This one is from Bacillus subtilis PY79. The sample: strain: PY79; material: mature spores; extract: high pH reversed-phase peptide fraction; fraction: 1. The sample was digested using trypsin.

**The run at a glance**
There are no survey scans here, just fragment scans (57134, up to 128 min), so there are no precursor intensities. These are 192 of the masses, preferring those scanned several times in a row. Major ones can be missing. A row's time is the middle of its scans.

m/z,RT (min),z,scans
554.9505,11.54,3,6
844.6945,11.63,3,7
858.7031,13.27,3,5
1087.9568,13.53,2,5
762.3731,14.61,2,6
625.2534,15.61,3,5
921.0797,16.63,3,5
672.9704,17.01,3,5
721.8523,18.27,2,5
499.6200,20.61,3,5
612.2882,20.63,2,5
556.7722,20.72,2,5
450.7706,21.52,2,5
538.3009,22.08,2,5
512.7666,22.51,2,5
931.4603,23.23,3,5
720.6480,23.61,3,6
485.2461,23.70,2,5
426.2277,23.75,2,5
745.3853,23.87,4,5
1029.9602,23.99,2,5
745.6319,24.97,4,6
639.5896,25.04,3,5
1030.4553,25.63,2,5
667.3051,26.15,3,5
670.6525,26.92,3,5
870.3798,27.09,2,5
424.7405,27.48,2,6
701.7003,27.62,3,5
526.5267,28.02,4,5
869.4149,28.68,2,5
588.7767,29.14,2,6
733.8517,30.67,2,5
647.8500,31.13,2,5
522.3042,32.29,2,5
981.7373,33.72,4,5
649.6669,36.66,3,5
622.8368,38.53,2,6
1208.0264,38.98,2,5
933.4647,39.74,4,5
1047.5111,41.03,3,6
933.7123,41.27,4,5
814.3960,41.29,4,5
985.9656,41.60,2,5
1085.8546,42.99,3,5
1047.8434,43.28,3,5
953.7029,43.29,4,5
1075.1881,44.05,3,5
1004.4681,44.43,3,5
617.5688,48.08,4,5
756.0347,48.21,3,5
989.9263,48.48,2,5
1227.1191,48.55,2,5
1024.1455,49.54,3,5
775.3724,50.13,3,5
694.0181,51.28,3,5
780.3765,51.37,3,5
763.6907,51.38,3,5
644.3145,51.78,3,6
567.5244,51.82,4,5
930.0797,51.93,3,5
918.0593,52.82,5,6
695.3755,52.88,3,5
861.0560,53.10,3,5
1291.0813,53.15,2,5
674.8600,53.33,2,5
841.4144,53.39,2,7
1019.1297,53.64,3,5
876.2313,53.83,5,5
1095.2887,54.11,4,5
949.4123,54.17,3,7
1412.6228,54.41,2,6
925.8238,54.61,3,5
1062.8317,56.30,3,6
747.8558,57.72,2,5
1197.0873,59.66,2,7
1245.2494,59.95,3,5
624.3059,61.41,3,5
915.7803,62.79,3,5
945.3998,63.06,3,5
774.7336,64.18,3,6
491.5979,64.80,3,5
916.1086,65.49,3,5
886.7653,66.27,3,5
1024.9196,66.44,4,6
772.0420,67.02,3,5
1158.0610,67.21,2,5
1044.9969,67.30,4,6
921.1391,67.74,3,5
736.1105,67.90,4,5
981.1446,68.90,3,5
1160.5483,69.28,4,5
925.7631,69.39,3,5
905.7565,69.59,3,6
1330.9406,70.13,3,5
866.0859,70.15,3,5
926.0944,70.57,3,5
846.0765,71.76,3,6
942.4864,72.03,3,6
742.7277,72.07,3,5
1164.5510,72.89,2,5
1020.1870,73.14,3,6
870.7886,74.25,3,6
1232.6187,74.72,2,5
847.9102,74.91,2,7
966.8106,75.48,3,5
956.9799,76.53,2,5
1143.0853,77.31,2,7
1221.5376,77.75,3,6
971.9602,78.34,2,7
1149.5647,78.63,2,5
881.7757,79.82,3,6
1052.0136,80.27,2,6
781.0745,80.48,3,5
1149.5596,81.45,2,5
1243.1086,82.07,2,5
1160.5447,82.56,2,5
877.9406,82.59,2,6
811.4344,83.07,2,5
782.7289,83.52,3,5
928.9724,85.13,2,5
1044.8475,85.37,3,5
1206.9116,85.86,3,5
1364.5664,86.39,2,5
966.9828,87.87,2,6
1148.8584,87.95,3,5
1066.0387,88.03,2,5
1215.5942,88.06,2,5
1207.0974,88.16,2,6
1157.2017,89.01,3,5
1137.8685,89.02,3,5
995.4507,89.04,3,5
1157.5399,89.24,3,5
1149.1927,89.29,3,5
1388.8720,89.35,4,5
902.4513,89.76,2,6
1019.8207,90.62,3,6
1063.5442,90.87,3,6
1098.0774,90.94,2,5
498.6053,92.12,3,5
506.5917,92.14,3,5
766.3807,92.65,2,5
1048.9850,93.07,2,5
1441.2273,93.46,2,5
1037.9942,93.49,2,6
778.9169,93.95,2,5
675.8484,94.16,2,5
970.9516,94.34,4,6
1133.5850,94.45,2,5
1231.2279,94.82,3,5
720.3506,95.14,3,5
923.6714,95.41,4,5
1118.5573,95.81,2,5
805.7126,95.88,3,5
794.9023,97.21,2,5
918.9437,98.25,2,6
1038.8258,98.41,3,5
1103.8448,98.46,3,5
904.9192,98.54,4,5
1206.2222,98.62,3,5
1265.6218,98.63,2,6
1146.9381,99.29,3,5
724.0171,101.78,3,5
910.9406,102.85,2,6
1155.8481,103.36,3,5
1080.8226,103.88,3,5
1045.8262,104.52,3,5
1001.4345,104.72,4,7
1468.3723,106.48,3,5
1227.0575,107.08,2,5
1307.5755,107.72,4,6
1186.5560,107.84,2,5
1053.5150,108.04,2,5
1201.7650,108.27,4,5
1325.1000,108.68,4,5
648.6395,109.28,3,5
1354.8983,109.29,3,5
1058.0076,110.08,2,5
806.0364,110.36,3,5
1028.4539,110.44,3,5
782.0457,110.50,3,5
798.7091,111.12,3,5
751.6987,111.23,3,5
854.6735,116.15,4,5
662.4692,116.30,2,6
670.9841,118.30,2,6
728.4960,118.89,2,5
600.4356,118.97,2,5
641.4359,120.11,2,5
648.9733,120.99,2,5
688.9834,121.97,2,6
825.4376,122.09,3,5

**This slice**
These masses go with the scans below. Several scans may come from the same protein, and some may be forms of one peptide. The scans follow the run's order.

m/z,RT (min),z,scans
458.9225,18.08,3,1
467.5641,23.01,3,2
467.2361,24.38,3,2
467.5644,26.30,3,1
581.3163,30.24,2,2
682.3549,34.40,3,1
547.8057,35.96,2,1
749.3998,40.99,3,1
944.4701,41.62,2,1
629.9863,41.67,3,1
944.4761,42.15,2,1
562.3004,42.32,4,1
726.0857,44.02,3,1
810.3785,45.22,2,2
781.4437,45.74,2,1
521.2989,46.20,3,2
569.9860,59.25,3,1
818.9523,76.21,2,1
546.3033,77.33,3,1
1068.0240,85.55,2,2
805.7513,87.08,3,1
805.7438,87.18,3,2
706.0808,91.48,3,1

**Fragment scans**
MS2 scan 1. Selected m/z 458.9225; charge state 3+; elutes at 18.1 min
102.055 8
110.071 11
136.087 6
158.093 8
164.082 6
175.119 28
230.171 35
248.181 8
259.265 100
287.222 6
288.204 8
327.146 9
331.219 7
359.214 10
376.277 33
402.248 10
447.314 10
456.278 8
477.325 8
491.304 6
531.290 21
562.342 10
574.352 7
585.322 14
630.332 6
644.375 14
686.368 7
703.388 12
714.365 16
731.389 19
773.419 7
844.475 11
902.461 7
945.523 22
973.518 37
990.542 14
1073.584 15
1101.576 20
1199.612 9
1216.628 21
Peptide candidates:
- [TMT6plex]-SREEIEQVR [0.99]
Ion assignments: 102.06 imm. E, 158.09 y(1)-NH3, 175.12 y(1), 230.17 tag ion, 402.25 y(3), 456.28 b(2)-NH3, 531.29 y(4), 574.35 a(3), 585.32 b(3)-NH3, 644.38 y(5), 714.37 b(4)-NH3, 731.39 b(4), 773.42 y(6), 844.48 b(5), 902.46 y(7), 945.52 a(6), 973.52 b(6), 1073.58 a(7), 1101.58 b(7)

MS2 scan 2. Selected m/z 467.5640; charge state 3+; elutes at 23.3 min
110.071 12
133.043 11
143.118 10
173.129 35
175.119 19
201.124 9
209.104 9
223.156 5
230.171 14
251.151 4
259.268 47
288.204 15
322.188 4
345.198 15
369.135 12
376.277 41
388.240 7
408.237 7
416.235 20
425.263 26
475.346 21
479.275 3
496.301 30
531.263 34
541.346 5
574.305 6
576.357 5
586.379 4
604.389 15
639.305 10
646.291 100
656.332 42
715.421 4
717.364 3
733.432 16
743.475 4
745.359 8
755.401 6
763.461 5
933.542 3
Peptide candidates:
- [TMT6plex]-DAN[Deamidated]DVC[Carbamidomethyl]AHIR [0.99]
Ion assignments: 110.07 imm. H, 133.04 imm. C(cam), 175.12 y(1), 209.10 internal AH, 223.16 internal HI-CO, 230.17 tag ion, 251.15 internal HI, 288.20 y(2), 322.19 internal AHI, 345.20 b(1), 369.14 internal C[Carbamidomethyl]AH, 388.24 a(2), 408.24 y(3)-NH3, 416.24 b(2), 425.26 y(3), 479.28 y(4)-NH3, 496.30 y(4), 531.26 b(3), 639.31 y(5)-NH3, 646.29 b(4), 656.33 y(5), 717.36 a(5), 745.36 b(5), 755.40 y(6)

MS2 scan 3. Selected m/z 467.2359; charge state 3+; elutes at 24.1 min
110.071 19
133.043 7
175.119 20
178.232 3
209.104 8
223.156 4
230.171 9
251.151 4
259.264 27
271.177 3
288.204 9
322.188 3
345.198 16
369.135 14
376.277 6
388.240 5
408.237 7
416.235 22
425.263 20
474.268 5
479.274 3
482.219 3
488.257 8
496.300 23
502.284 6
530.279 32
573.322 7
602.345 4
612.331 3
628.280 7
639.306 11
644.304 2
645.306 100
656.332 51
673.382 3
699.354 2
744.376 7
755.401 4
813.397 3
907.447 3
Compared with scan 2, this peptide measures about 0.98 Da lighter. Shared peaks include scan 2's b(1), b(2), y(1), y(2), y(3), y(4), y(5) and y(6). Shifted by that mass: scan 2's b(3) to 530.28, b(4) to 645.31, b(5) to 744.38.
Peptide candidates:
- [TMT6plex]-DANDVC[Carbamidomethyl]AHIR [0.99]
Ion assignments: 110.07 imm. H, 133.04 imm. C(cam), 175.12 y(1), 209.10 internal AH, 223.16 internal HI-CO, 230.17 tag ion, 251.15 internal HI, 271.18 y(2)-NH3, 288.20 y(2), 322.19 internal AHI, 345.20 b(1), 369.14 internal C[Carbamidomethyl]AH, 388.24 a(2), 408.24 y(3)-NH3, 416.24 b(2), 425.26 y(3), 479.27 y(4)-NH3, 482.22 internal C[Carbamidomethyl]AHI, 496.30 y(4), 502.28 a(3), 530.28 b(3), 628.28 b(4)-NH3, 639.31 y(5)-NH3, 645.31 b(4), 656.33 y(5), 744.38 b(5), 755.40 y(6)

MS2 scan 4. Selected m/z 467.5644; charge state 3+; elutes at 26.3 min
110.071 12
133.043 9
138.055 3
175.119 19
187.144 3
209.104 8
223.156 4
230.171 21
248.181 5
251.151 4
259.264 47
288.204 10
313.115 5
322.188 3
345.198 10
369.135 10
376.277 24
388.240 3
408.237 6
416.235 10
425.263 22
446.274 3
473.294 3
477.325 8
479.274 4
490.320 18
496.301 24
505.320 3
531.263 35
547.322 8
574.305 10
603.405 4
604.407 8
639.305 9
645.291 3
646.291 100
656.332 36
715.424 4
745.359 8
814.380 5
The same precursor as scan 2, but 3 min later. The peaks in common include scan 2's b(3), b(4), b(5), y(1), y(2), y(3), y(4) and y(5).
Peptide candidates:
- [TMT6plex]-DAN[Deamidated]DVC[Carbamidomethyl]AHIR [0.99]
Ion assignments: 110.07 imm. H, 133.04 imm. C(cam), 175.12 y(1), 209.10 internal AH, 223.16 internal HI-CO, 230.17 tag ion, 251.15 internal HI, 288.20 y(2), 322.19 internal AHI, 345.20 b(1), 369.14 internal C[Carbamidomethyl]AH, 388.24 a(2), 408.24 y(3)-NH3, 416.24 b(2), 425.26 y(3), 479.27 y(4)-NH3, 496.30 y(4), 531.26 b(3), 639.31 y(5)-NH3, 646.29 b(4), 656.33 y(5), 745.36 b(5)

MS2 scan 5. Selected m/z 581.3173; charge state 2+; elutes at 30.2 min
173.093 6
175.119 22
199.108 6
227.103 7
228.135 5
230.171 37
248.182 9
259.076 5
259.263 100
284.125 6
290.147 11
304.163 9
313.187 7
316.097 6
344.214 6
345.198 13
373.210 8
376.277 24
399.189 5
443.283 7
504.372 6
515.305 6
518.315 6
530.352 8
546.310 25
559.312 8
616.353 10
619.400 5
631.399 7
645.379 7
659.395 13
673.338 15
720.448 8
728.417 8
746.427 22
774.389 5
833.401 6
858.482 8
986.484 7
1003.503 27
Peptide candidates:
- [TMT6plex]-VGETLEER [0.85]
Ion assignments: 175.12 y(1), 230.17 tag ion, 304.16 y(2), 515.31 b(3), 616.35 b(4), 833.40 y(7), 858.48 b(6)

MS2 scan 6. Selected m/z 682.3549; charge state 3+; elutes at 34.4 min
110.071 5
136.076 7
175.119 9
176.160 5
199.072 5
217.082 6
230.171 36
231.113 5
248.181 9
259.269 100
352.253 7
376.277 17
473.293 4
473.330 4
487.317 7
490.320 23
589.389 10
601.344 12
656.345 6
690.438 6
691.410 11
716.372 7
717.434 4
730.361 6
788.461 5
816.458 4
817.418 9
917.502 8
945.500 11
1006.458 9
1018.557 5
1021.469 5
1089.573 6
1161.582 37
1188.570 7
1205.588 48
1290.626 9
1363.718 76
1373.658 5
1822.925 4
Peptide candidates:
- [TMT6plex]-REM[Oxidation]FAETDETVNK[TMT6plex] as its M+1 isotope [0.80]
Ion assignments: 230.17 tag ion, 376.28 y(1), 473.29 y(2)-NH3, 487.32 a(2), 490.32 y(2), 589.39 y(3), 690.44 y(4), 816.46 b(5)-CH4SO, 945.50 b(6)-CH4SO

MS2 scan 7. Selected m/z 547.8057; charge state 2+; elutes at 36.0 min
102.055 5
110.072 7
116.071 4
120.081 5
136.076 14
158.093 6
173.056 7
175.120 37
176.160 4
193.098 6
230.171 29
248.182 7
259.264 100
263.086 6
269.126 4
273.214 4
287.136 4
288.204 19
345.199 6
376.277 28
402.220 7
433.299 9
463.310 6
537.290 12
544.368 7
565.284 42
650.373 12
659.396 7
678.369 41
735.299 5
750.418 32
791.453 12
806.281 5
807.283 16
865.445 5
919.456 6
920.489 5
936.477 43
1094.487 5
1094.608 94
Peptide candidates:
- [TMT6plex]-DGYIIER [0.99]
Ion assignments: 102.06 imm. E, 136.08 imm. Y, 158.09 y(1)-NH3, 175.12 y(1), 230.17 tag ion, 287.14 y(2)-NH3, 345.20 b(1), 402.22 b(2), 537.29 a(3), 565.28 b(3), 650.37 a(4), 678.37 b(4), 750.42 y(6), 791.45 b(5), 920.49 b(6), 1094.61 precursor

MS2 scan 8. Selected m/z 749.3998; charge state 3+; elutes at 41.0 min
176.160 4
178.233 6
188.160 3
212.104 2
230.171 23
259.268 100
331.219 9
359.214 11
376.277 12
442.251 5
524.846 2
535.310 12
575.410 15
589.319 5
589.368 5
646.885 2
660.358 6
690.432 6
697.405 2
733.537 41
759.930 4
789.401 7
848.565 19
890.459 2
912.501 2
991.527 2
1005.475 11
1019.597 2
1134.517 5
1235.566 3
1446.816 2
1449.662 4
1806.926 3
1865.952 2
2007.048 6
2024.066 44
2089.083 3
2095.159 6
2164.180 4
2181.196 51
Peptide candidates:
- [TMT6plex]-EM[Oxidation]FAETDETVN[Deamidated]K[TMT6plex]K[TMT6plex] [0.99]
Ion assignments: 230.17 tag ion, 331.22 a(1), 359.21 b(1), 376.28 y(1), 442.25 b(2)-CH4SO, 524.85 y(5) 2+, 589.32 b(3)-CH4SO, 589.37 y(6) 2+, 646.89 y(7) 2+, 660.36 b(4)-CH4SO, 697.41 y(8) 2+, 733.54 y(2), 789.40 b(5)-CH4SO, 848.57 y(3), 1005.48 b(7)-CH4SO, 1134.52 b(8)-CH4SO, 1235.57 b(9)-CH4SO, 1449.66 b(11)-CH4SO, 1806.93 b(12)-CH4SO

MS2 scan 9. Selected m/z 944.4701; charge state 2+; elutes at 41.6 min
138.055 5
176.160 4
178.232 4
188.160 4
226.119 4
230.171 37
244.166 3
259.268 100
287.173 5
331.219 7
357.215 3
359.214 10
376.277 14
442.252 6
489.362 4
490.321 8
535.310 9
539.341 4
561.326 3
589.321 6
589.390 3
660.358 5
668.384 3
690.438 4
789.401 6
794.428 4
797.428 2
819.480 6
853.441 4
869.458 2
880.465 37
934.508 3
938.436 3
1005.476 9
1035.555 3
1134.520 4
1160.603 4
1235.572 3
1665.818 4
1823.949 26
Relative to scan 8, this peptide measures about 358.25 Da lighter. The peaks in common include that scan's b(1) and y(1). Moved by the same mass: scan 8's y(3) to 490.32 (y(2) here).
Peptide candidates:
- [TMT6plex]-EM[Oxidation]FAETDETVNK[TMT6plex] [0.99]
Ion assignments: 230.17 tag ion, 331.22 a(1), 359.21 b(1), 376.28 y(1), 442.25 b(2)-CH4SO, 490.32 y(2), 589.32 b(3)-CH4SO, 589.39 y(3), 660.36 b(4)-CH4SO, 690.44 y(4), 789.40 b(5)-CH4SO, 819.48 y(5), 934.51 y(6), 1005.48 b(7)-CH4SO, 1035.56 y(7), 1134.52 b(8)-CH4SO, 1235.57 b(9)-CH4SO

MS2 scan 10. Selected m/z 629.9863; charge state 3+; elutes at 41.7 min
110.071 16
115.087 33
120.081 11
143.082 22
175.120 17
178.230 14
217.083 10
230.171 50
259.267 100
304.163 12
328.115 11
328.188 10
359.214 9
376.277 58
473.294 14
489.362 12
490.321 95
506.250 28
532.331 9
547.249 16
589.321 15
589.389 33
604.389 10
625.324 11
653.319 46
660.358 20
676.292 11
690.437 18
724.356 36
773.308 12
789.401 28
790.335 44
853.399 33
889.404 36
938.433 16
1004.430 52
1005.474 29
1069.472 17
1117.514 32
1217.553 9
The same neutral mass as scan 9, at another charge and at about the same time. Shared peaks include scan 9's b(1), y(1), y(2), y(3) and y(4).
Peptide candidates:
- [TMT6plex]-EM[Oxidation]FAETDETVNK[TMT6plex] [0.99]
Ion assignments: 120.08 imm. F, 230.17 tag ion, 359.21 b(1), 376.28 y(1), 473.29 y(2)-NH3, 490.32 y(2), 506.25 b(2), 589.32 b(3)-CH4SO, 589.39 y(3), 625.32 a(3), 653.32 b(3), 660.36 b(4)-CH4SO, 690.44 y(4), 724.36 b(4), 789.40 b(5)-CH4SO, 853.40 b(5), 1005.47 b(7)-CH4SO, 1069.47 b(7)

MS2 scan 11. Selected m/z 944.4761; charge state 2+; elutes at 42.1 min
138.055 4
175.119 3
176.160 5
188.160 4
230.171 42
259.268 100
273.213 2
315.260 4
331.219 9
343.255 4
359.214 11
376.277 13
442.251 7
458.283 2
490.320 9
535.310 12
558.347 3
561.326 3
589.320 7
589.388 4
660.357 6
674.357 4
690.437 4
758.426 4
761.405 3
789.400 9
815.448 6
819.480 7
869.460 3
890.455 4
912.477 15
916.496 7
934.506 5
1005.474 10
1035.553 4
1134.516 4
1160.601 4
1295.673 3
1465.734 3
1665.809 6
The same neutral mass as scan 10, at another charge and at about the same time. Shared peaks include scan 10's b(1), y(1), y(2), y(3) and y(4).
Peptide candidates:
- [TMT6plex]-EM[Oxidation]FAETDETVNK[TMT6plex] [0.99]
Ion assignments: 230.17 tag ion, 331.22 a(1), 359.21 b(1), 376.28 y(1), 442.25 b(2)-CH4SO, 490.32 y(2), 589.32 b(3)-CH4SO, 589.39 y(3), 660.36 b(4)-CH4SO, 690.44 y(4), 789.40 b(5)-CH4SO, 819.48 y(5), 912.48 precursor-CH4SO 2+, 916.50 y(6)-H2O, 934.51 y(6), 1005.47 b(7)-CH4SO, 1035.55 y(7), 1134.52 b(8)-CH4SO, 1465.73 y(11)-CH4SO

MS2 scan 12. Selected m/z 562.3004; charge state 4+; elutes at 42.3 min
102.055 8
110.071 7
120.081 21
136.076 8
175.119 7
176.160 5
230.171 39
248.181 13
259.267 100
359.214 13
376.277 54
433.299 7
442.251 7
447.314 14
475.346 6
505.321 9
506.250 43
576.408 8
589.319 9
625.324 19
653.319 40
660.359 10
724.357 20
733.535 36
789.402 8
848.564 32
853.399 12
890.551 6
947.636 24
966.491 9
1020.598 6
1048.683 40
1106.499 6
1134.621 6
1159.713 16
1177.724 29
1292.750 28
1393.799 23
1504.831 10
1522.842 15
Same neutral mass as scan 8, at another charge. Shared peaks include scan 8's b(1), y(1), y(2) and y(3).
Peptide candidates:
- [TMT6plex]-EM[Oxidation]FAETDETVN[Deamidated]K[TMT6plex]K[TMT6plex] [0.99]
Ion assignments: 102.06 imm. E, 120.08 imm. F, 230.17 tag ion, 359.21 b(1), 376.28 y(1), 442.25 b(2)-CH4SO, 506.25 b(2), 589.32 b(3)-CH4SO, 625.32 a(3), 653.32 b(3), 660.36 b(4)-CH4SO, 724.36 b(4), 733.54 y(2), 789.40 b(5)-CH4SO, 848.56 y(3), 853.40 b(5), 947.64 y(4), 1048.68 y(5), 1159.71 y(6)-H2O, 1177.72 y(6), 1292.75 y(7), 1393.80 y(8), 1504.83 y(9)-H2O, 1522.84 y(9)

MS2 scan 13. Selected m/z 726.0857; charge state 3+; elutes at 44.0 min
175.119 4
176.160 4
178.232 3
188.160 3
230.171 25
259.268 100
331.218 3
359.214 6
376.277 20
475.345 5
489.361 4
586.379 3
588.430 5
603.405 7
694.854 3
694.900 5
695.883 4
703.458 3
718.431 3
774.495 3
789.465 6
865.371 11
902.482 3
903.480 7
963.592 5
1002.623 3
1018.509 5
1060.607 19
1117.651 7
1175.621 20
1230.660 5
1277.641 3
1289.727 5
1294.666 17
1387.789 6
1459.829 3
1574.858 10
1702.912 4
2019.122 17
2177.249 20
Peptide candidates:
- [TMT6plex]-EAGK[TMT6plex]TN[Deamidated]DLVADQVK[TMT6plex] [0.95]
Ion assignments: 230.17 tag ion, 331.22 a(1), 359.21 b(1), 376.28 y(1), 475.35 y(2), 586.38 y(3)-NH3, 603.41 y(3), 718.43 y(4), 789.47 y(5), 1060.61 b(6), 1387.79 b(9)

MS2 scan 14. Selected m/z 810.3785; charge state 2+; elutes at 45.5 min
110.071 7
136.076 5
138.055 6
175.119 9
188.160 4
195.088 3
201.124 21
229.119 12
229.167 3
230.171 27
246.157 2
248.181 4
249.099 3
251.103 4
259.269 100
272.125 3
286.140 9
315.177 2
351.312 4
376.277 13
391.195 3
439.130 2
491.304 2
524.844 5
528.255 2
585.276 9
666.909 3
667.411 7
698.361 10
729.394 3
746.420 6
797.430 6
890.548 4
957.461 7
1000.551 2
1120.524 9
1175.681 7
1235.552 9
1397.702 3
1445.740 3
Peptide candidates:
- DLGVDYC[Carbamidomethyl]VIGHSER [0.99]
Ion assignments: 110.07 imm. H, 136.08 imm. Y, 175.12 y(1), 201.12 a(2), 229.12 b(2), 272.13 internal GVD, 286.14 b(3), 391.20 y(3), 439.13 internal DYC[Carbamidomethyl], 528.26 y(4), 585.28 y(5), 698.36 y(6), 797.43 y(7), 957.46 y(8), 1120.52 y(9), 1235.55 y(10)

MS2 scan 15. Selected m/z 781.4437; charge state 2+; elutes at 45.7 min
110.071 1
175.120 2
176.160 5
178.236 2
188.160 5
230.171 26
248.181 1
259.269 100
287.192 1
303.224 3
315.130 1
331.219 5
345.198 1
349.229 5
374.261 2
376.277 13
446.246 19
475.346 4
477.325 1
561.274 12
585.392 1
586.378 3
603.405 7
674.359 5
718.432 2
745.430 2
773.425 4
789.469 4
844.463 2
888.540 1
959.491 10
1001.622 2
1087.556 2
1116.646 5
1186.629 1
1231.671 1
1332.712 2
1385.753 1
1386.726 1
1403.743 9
Relative to scan 13, the neutral mass is about 614.36 Da lighter. The peaks in common include that scan's y(1), y(2), y(3), y(4) and y(5). Shifted by that mass: scan 13's b(6) to 446.25 (b(2) here), b(9) to 773.43 (b(5) here).
Peptide candidates:
- [TMT6plex]-TN[Deamidated]DLVADQVK[TMT6plex] [0.99]
Ion assignments: 230.17 tag ion, 303.22 a(1), 315.13 internal ADQ, 331.22 b(1), 376.28 y(1), 446.25 b(2), 475.35 y(2), 561.27 b(3), 585.39 y(3)-H2O, 586.38 y(3)-NH3, 603.41 y(3), 674.36 b(4), 718.43 y(4), 745.43 a(5), 773.43 b(5), 789.47 y(5), 844.46 b(6), 888.54 y(6), 959.49 b(7), 1001.62 y(7), 1087.56 b(8), 1116.65 y(8), 1186.63 b(9), 1231.67 y(9)

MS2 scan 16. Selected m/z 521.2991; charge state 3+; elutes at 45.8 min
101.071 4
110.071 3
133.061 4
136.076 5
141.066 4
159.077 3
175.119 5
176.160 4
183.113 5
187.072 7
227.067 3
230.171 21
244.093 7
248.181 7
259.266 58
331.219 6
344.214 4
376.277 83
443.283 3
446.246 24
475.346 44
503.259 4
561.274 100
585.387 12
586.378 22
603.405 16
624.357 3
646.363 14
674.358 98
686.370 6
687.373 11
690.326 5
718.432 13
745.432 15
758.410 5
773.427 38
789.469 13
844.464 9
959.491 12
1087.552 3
Same neutral mass as scan 15, at another charge and at about the same time. Shared peaks include scan 15's b(6), b(7), b(8), y(1), y(2), y(3), y(4) and y(5).
Peptide candidates:
- [TMT6plex]-TN[Deamidated]DLVADQVK[TMT6plex] [0.99]
Ion assignments: 101.07 imm. Q, 159.08 internal AD-CO, 187.07 internal AD, 230.17 tag ion, 244.09 internal DQ, 331.22 b(1), 376.28 y(1), 446.25 b(2), 475.35 y(2), 561.27 b(3), 586.38 y(3)-NH3, 603.41 y(3), 646.36 a(4), 674.36 b(4), 718.43 y(4), 745.43 a(5), 773.43 b(5), 789.47 y(5), 844.46 b(6), 959.49 b(7), 1087.55 b(8)

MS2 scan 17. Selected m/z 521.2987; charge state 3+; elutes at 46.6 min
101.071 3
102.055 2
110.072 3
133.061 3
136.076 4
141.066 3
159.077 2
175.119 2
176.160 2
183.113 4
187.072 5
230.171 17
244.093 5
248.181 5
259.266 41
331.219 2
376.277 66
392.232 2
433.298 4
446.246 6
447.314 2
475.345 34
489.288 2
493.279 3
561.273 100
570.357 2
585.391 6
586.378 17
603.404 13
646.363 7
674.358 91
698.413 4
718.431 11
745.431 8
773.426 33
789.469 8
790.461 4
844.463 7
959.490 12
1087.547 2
Same precursor as scan 16. Recurring here: scan 16's b(6), b(7), b(8), y(1), y(2), y(3), y(4) and y(5).
Peptide candidates:
- [TMT6plex]-TN[Deamidated]DLVADQVK[TMT6plex] [0.99]
Ion assignments: 101.07 imm. Q, 159.08 internal AD-CO, 187.07 internal AD, 230.17 tag ion, 244.09 internal DQ, 331.22 b(1), 376.28 y(1), 446.25 b(2), 475.35 y(2), 561.27 b(3), 585.39 y(3)-H2O, 586.38 y(3)-NH3, 603.40 y(3), 646.36 a(4), 674.36 b(4), 718.43 y(4), 745.43 a(5), 773.43 b(5), 789.47 y(5), 844.46 b(6), 959.49 b(7), 1087.55 b(8)

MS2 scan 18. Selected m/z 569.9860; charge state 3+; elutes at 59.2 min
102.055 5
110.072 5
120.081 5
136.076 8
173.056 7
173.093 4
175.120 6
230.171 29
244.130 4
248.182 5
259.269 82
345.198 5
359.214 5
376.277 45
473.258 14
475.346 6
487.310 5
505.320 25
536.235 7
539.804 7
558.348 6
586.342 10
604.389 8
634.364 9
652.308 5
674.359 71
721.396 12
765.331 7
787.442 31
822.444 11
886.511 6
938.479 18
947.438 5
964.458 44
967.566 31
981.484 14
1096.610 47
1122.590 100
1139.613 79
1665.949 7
Peptide candidates:
- [TMT6plex]-EISDLVTSEEK[TMT6plex] [0.99]
Ion assignments: 102.06 imm. E, 230.17 tag ion, 359.21 b(1), 376.28 y(1), 487.31 y(2)-H2O, 505.32 y(2), 634.36 y(3), 674.36 b(4), 721.40 y(4), 787.44 b(5), 822.44 y(5), 886.51 b(6)

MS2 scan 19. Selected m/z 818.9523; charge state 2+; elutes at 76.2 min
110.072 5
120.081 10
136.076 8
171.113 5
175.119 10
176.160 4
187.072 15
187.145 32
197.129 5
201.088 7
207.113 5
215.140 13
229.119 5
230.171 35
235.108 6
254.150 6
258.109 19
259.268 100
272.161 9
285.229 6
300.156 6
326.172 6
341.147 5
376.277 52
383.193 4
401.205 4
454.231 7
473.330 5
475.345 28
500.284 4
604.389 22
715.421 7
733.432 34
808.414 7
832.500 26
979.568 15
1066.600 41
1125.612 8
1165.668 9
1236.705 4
Peptide candidates:
- TLGEAVSFVEEVK[TMT6plex] [0.99]
Ion assignments: 120.08 imm. F, 171.11 internal LG, 187.07 internal GE, 187.15 a(2), 197.13 b(2)-H2O, 201.09 internal EA, 207.11 internal SF-CO, 215.14 b(2), 229.12 internal VE, 230.17 tag ion, 235.11 internal SF, 254.15 b(3)-H2O, 258.11 internal GEA, 272.16 b(3), 300.16 internal LGE, 376.28 y(1), 383.19 b(4)-H2O, 401.21 b(4), 454.23 b(5)-H2O, 475.35 y(2), 604.39 y(3), 715.42 y(4)-H2O, 733.43 y(4), 832.50 y(5), 979.57 y(6), 1066.60 y(7), 1165.67 y(8), 1236.71 y(9)

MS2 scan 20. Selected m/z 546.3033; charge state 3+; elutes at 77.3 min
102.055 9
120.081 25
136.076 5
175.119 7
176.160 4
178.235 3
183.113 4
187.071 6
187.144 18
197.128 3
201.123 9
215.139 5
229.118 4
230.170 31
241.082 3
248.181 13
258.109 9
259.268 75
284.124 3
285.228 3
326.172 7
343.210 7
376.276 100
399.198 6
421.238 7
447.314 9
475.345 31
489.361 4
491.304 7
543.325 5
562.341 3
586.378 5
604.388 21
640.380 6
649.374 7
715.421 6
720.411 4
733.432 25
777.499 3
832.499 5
Same neutral mass as scan 19, at another charge. Recurring here: scan 19's b(2), y(1), y(2), y(3), y(4) and y(5).
Peptide candidates:
- TLGEAVSFVEEVK[TMT6plex] [0.99]
Ion assignments: 102.06 imm. E, 120.08 imm. F, 187.07 internal GE, 187.14 a(2), 197.13 b(2)-H2O, 201.12 internal VE-CO, 215.14 b(2), 229.12 internal VE, 230.17 tag ion, 258.11 internal GEA, 376.28 y(1), 475.35 y(2), 586.38 y(3)-H2O, 604.39 y(3), 715.42 y(4)-H2O, 733.43 y(4), 832.50 y(5)

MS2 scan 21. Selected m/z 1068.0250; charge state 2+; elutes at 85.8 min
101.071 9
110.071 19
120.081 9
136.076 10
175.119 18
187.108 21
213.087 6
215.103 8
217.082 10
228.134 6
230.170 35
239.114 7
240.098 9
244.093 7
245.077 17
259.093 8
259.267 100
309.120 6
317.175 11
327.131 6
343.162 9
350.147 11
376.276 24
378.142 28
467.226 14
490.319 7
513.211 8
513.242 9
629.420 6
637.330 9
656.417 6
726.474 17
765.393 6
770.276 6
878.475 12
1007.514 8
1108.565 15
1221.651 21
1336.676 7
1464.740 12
Peptide candidates:
- DVQQSIQDLTELQAVYER [0.90]
Ion assignments: 101.07 imm. Q, 136.08 imm. Y, 175.12 y(1), 187.11 a(2), 215.10 b(2), 343.16 b(3), 467.23 y(3), 637.33 y(5), 765.39 y(6), 878.48 y(7), 1007.51 y(8), 1108.57 y(9), 1221.65 y(10), 1336.68 y(11), 1464.74 y(12)

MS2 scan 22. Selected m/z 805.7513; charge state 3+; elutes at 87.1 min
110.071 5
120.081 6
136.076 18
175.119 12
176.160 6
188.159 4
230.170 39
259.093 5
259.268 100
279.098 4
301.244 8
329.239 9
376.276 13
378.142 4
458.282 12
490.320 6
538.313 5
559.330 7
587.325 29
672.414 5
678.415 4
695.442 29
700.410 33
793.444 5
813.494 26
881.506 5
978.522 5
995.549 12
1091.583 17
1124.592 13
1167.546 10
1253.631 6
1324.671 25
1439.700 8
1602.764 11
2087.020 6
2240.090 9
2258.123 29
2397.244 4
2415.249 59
Peptide candidates:
- [TMT6plex]-VEELLYDAEENADK[TMT6plex]YR [0.99]
Ion assignments: 136.08 imm. Y, 175.12 y(1), 230.17 tag ion, 259.09 internal EE, 279.10 internal YD, 301.24 a(1), 329.24 b(1), 458.28 b(2), 559.33 a(3), 587.33 b(3), 672.41 a(4), 678.42 y(3)-NH3, 695.44 y(3), 700.41 b(4), 793.44 y(4)-NH3, 813.49 b(5), 881.51 y(5), 978.52 y(6)-NH3, 995.55 y(6), 1091.58 b(7), 1124.59 y(7), 1253.63 y(8), 1324.67 y(9), 1439.70 y(10), 1602.76 y(11), 2087.02 y(15), 2415.25 precursor

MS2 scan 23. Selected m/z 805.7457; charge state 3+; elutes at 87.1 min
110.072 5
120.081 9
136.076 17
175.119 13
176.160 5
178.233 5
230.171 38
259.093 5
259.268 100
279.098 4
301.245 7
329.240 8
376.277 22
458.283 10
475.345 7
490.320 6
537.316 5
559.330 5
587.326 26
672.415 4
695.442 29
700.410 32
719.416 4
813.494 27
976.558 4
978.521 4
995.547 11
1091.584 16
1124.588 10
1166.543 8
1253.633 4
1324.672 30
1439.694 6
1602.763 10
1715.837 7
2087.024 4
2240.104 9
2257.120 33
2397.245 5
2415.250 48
Same precursor as scan 22 and at about the same time. Recurring here: scan 22's y(3), y(6), y(7), y(8), y(9), y(10), y(11) and y(15).
Peptide candidates:
- [TMT6plex]-VEELLYDAEENADK[TMT6plex]YR [0.90]
Ion assignments: 136.08 imm. Y, 175.12 y(1), 230.17 tag ion, 259.09 internal EE, 279.10 internal YD, 301.25 a(1), 329.24 b(1), 458.28 b(2), 559.33 a(3), 587.33 b(3), 672.42 a(4), 695.44 y(3), 700.41 b(4), 813.49 b(5), 976.56 b(6), 978.52 y(6)-NH3, 995.55 y(6), 1091.58 b(7), 1124.59 y(7), 1253.63 y(8), 1324.67 y(9), 1439.69 y(10), 1602.76 y(11), 1715.84 y(12), 2087.02 y(15), 2415.25 precursor

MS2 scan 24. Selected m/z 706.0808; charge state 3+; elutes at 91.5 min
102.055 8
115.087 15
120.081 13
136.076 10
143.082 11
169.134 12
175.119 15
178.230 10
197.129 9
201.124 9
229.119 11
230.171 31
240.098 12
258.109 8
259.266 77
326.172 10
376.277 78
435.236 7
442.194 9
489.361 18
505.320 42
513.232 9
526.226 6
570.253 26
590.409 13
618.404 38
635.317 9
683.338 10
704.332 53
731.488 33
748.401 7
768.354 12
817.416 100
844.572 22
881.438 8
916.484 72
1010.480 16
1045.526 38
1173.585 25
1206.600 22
Peptide candidates:
- [TMT6plex]-ESEELVEQVILIEK[TMT6plex] [0.90]
Ion assignments: 102.06 imm. E, 201.12 internal VE-CO, 229.12 internal VE, 230.17 tag ion, 240.10 internal EQ-H2O, 258.11 internal EQ, 376.28 y(1), 505.32 y(2), 618.40 y(3), 704.33 b(4), 731.49 y(4), 817.42 b(5), 844.57 y(5), 916.48 b(6), 1045.53 b(7), 1173.59 b(8)

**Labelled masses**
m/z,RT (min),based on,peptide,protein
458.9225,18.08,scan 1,[TMT6plex]-SREEIEQVR,ezrA
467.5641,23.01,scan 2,[TMT6plex]-DAN[Deamidated]DVC[Carbamidomethyl]AHIR,tpiA
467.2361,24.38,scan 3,[TMT6plex]-DANDVC[Carbamidomethyl]AHIR,tpiA
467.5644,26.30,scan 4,[TMT6plex]-DAN[Deamidated]DVC[Carbamidomethyl]AHIR,tpiA
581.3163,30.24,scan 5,[TMT6plex]-VGETLEER,tpiA
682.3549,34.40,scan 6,[TMT6plex]-REM[Oxidation]FAETDETVNK[TMT6plex] as its M+1 isotope (uncertain),"tpiA, if the peptide is right"
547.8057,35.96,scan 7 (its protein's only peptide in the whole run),[TMT6plex]-DGYIIER,cgoX (rests on one peptide)
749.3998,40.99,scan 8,[TMT6plex]-EM[Oxidation]FAETDETVN[Deamidated]K[TMT6plex]K[TMT6plex],tpiA
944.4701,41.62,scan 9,[TMT6plex]-EM[Oxidation]FAETDETVNK[TMT6plex],tpiA
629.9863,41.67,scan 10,[TMT6plex]-EM[Oxidation]FAETDETVNK[TMT6plex],tpiA
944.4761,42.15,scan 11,[TMT6plex]-EM[Oxidation]FAETDETVNK[TMT6plex],tpiA
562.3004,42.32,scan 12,[TMT6plex]-EM[Oxidation]FAETDETVN[Deamidated]K[TMT6plex]K[TMT6plex],tpiA
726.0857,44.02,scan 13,[TMT6plex]-EAGK[TMT6plex]TN[Deamidated]DLVADQVK[TMT6plex],tpiA
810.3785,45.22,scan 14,DLGVDYC[Carbamidomethyl]VIGHSER,tpiA
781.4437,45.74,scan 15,[TMT6plex]-TN[Deamidated]DLVADQVK[TMT6plex],tpiA
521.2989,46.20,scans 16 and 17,[TMT6plex]-TN[Deamidated]DLVADQVK[TMT6plex],tpiA
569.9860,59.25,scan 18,[TMT6plex]-EISDLVTSEEK[TMT6plex],ezrA
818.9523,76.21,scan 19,TLGEAVSFVEEVK[TMT6plex],tpiA
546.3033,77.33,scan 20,TLGEAVSFVEEVK[TMT6plex],tpiA
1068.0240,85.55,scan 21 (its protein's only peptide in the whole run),DVQQSIQDLTELQAVYER,yraG (rests on one peptide)
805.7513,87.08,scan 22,[TMT6plex]-VEELLYDAEENADK[TMT6plex]YR,ezrA
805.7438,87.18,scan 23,[TMT6plex]-VEELLYDAEENADK[TMT6plex]YR,ezrA
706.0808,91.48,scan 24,[TMT6plex]-ESEELVEQVILIEK[TMT6plex],ezrA

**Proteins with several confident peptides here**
- Scans 1, 18, 22, 23 and 24: 4 peptides of Septation ring formation regulator EzrA (ezrA, O34894). These scans cover residues 82-97, 125-144 and 490-503 of its 562 residues.
- Scans 2, 3, 4, 5, 8, 9, 10, 11, 12, 13, 14, 15, 16, 17, 19 and 20: 8 peptides of Triosephosphate isomerase (tpiA, P27876). These scans cover residues 15-27, 85-98, 100-112, 127-148 and 182-191 of its 253 residues. Scan 6 may belong here too.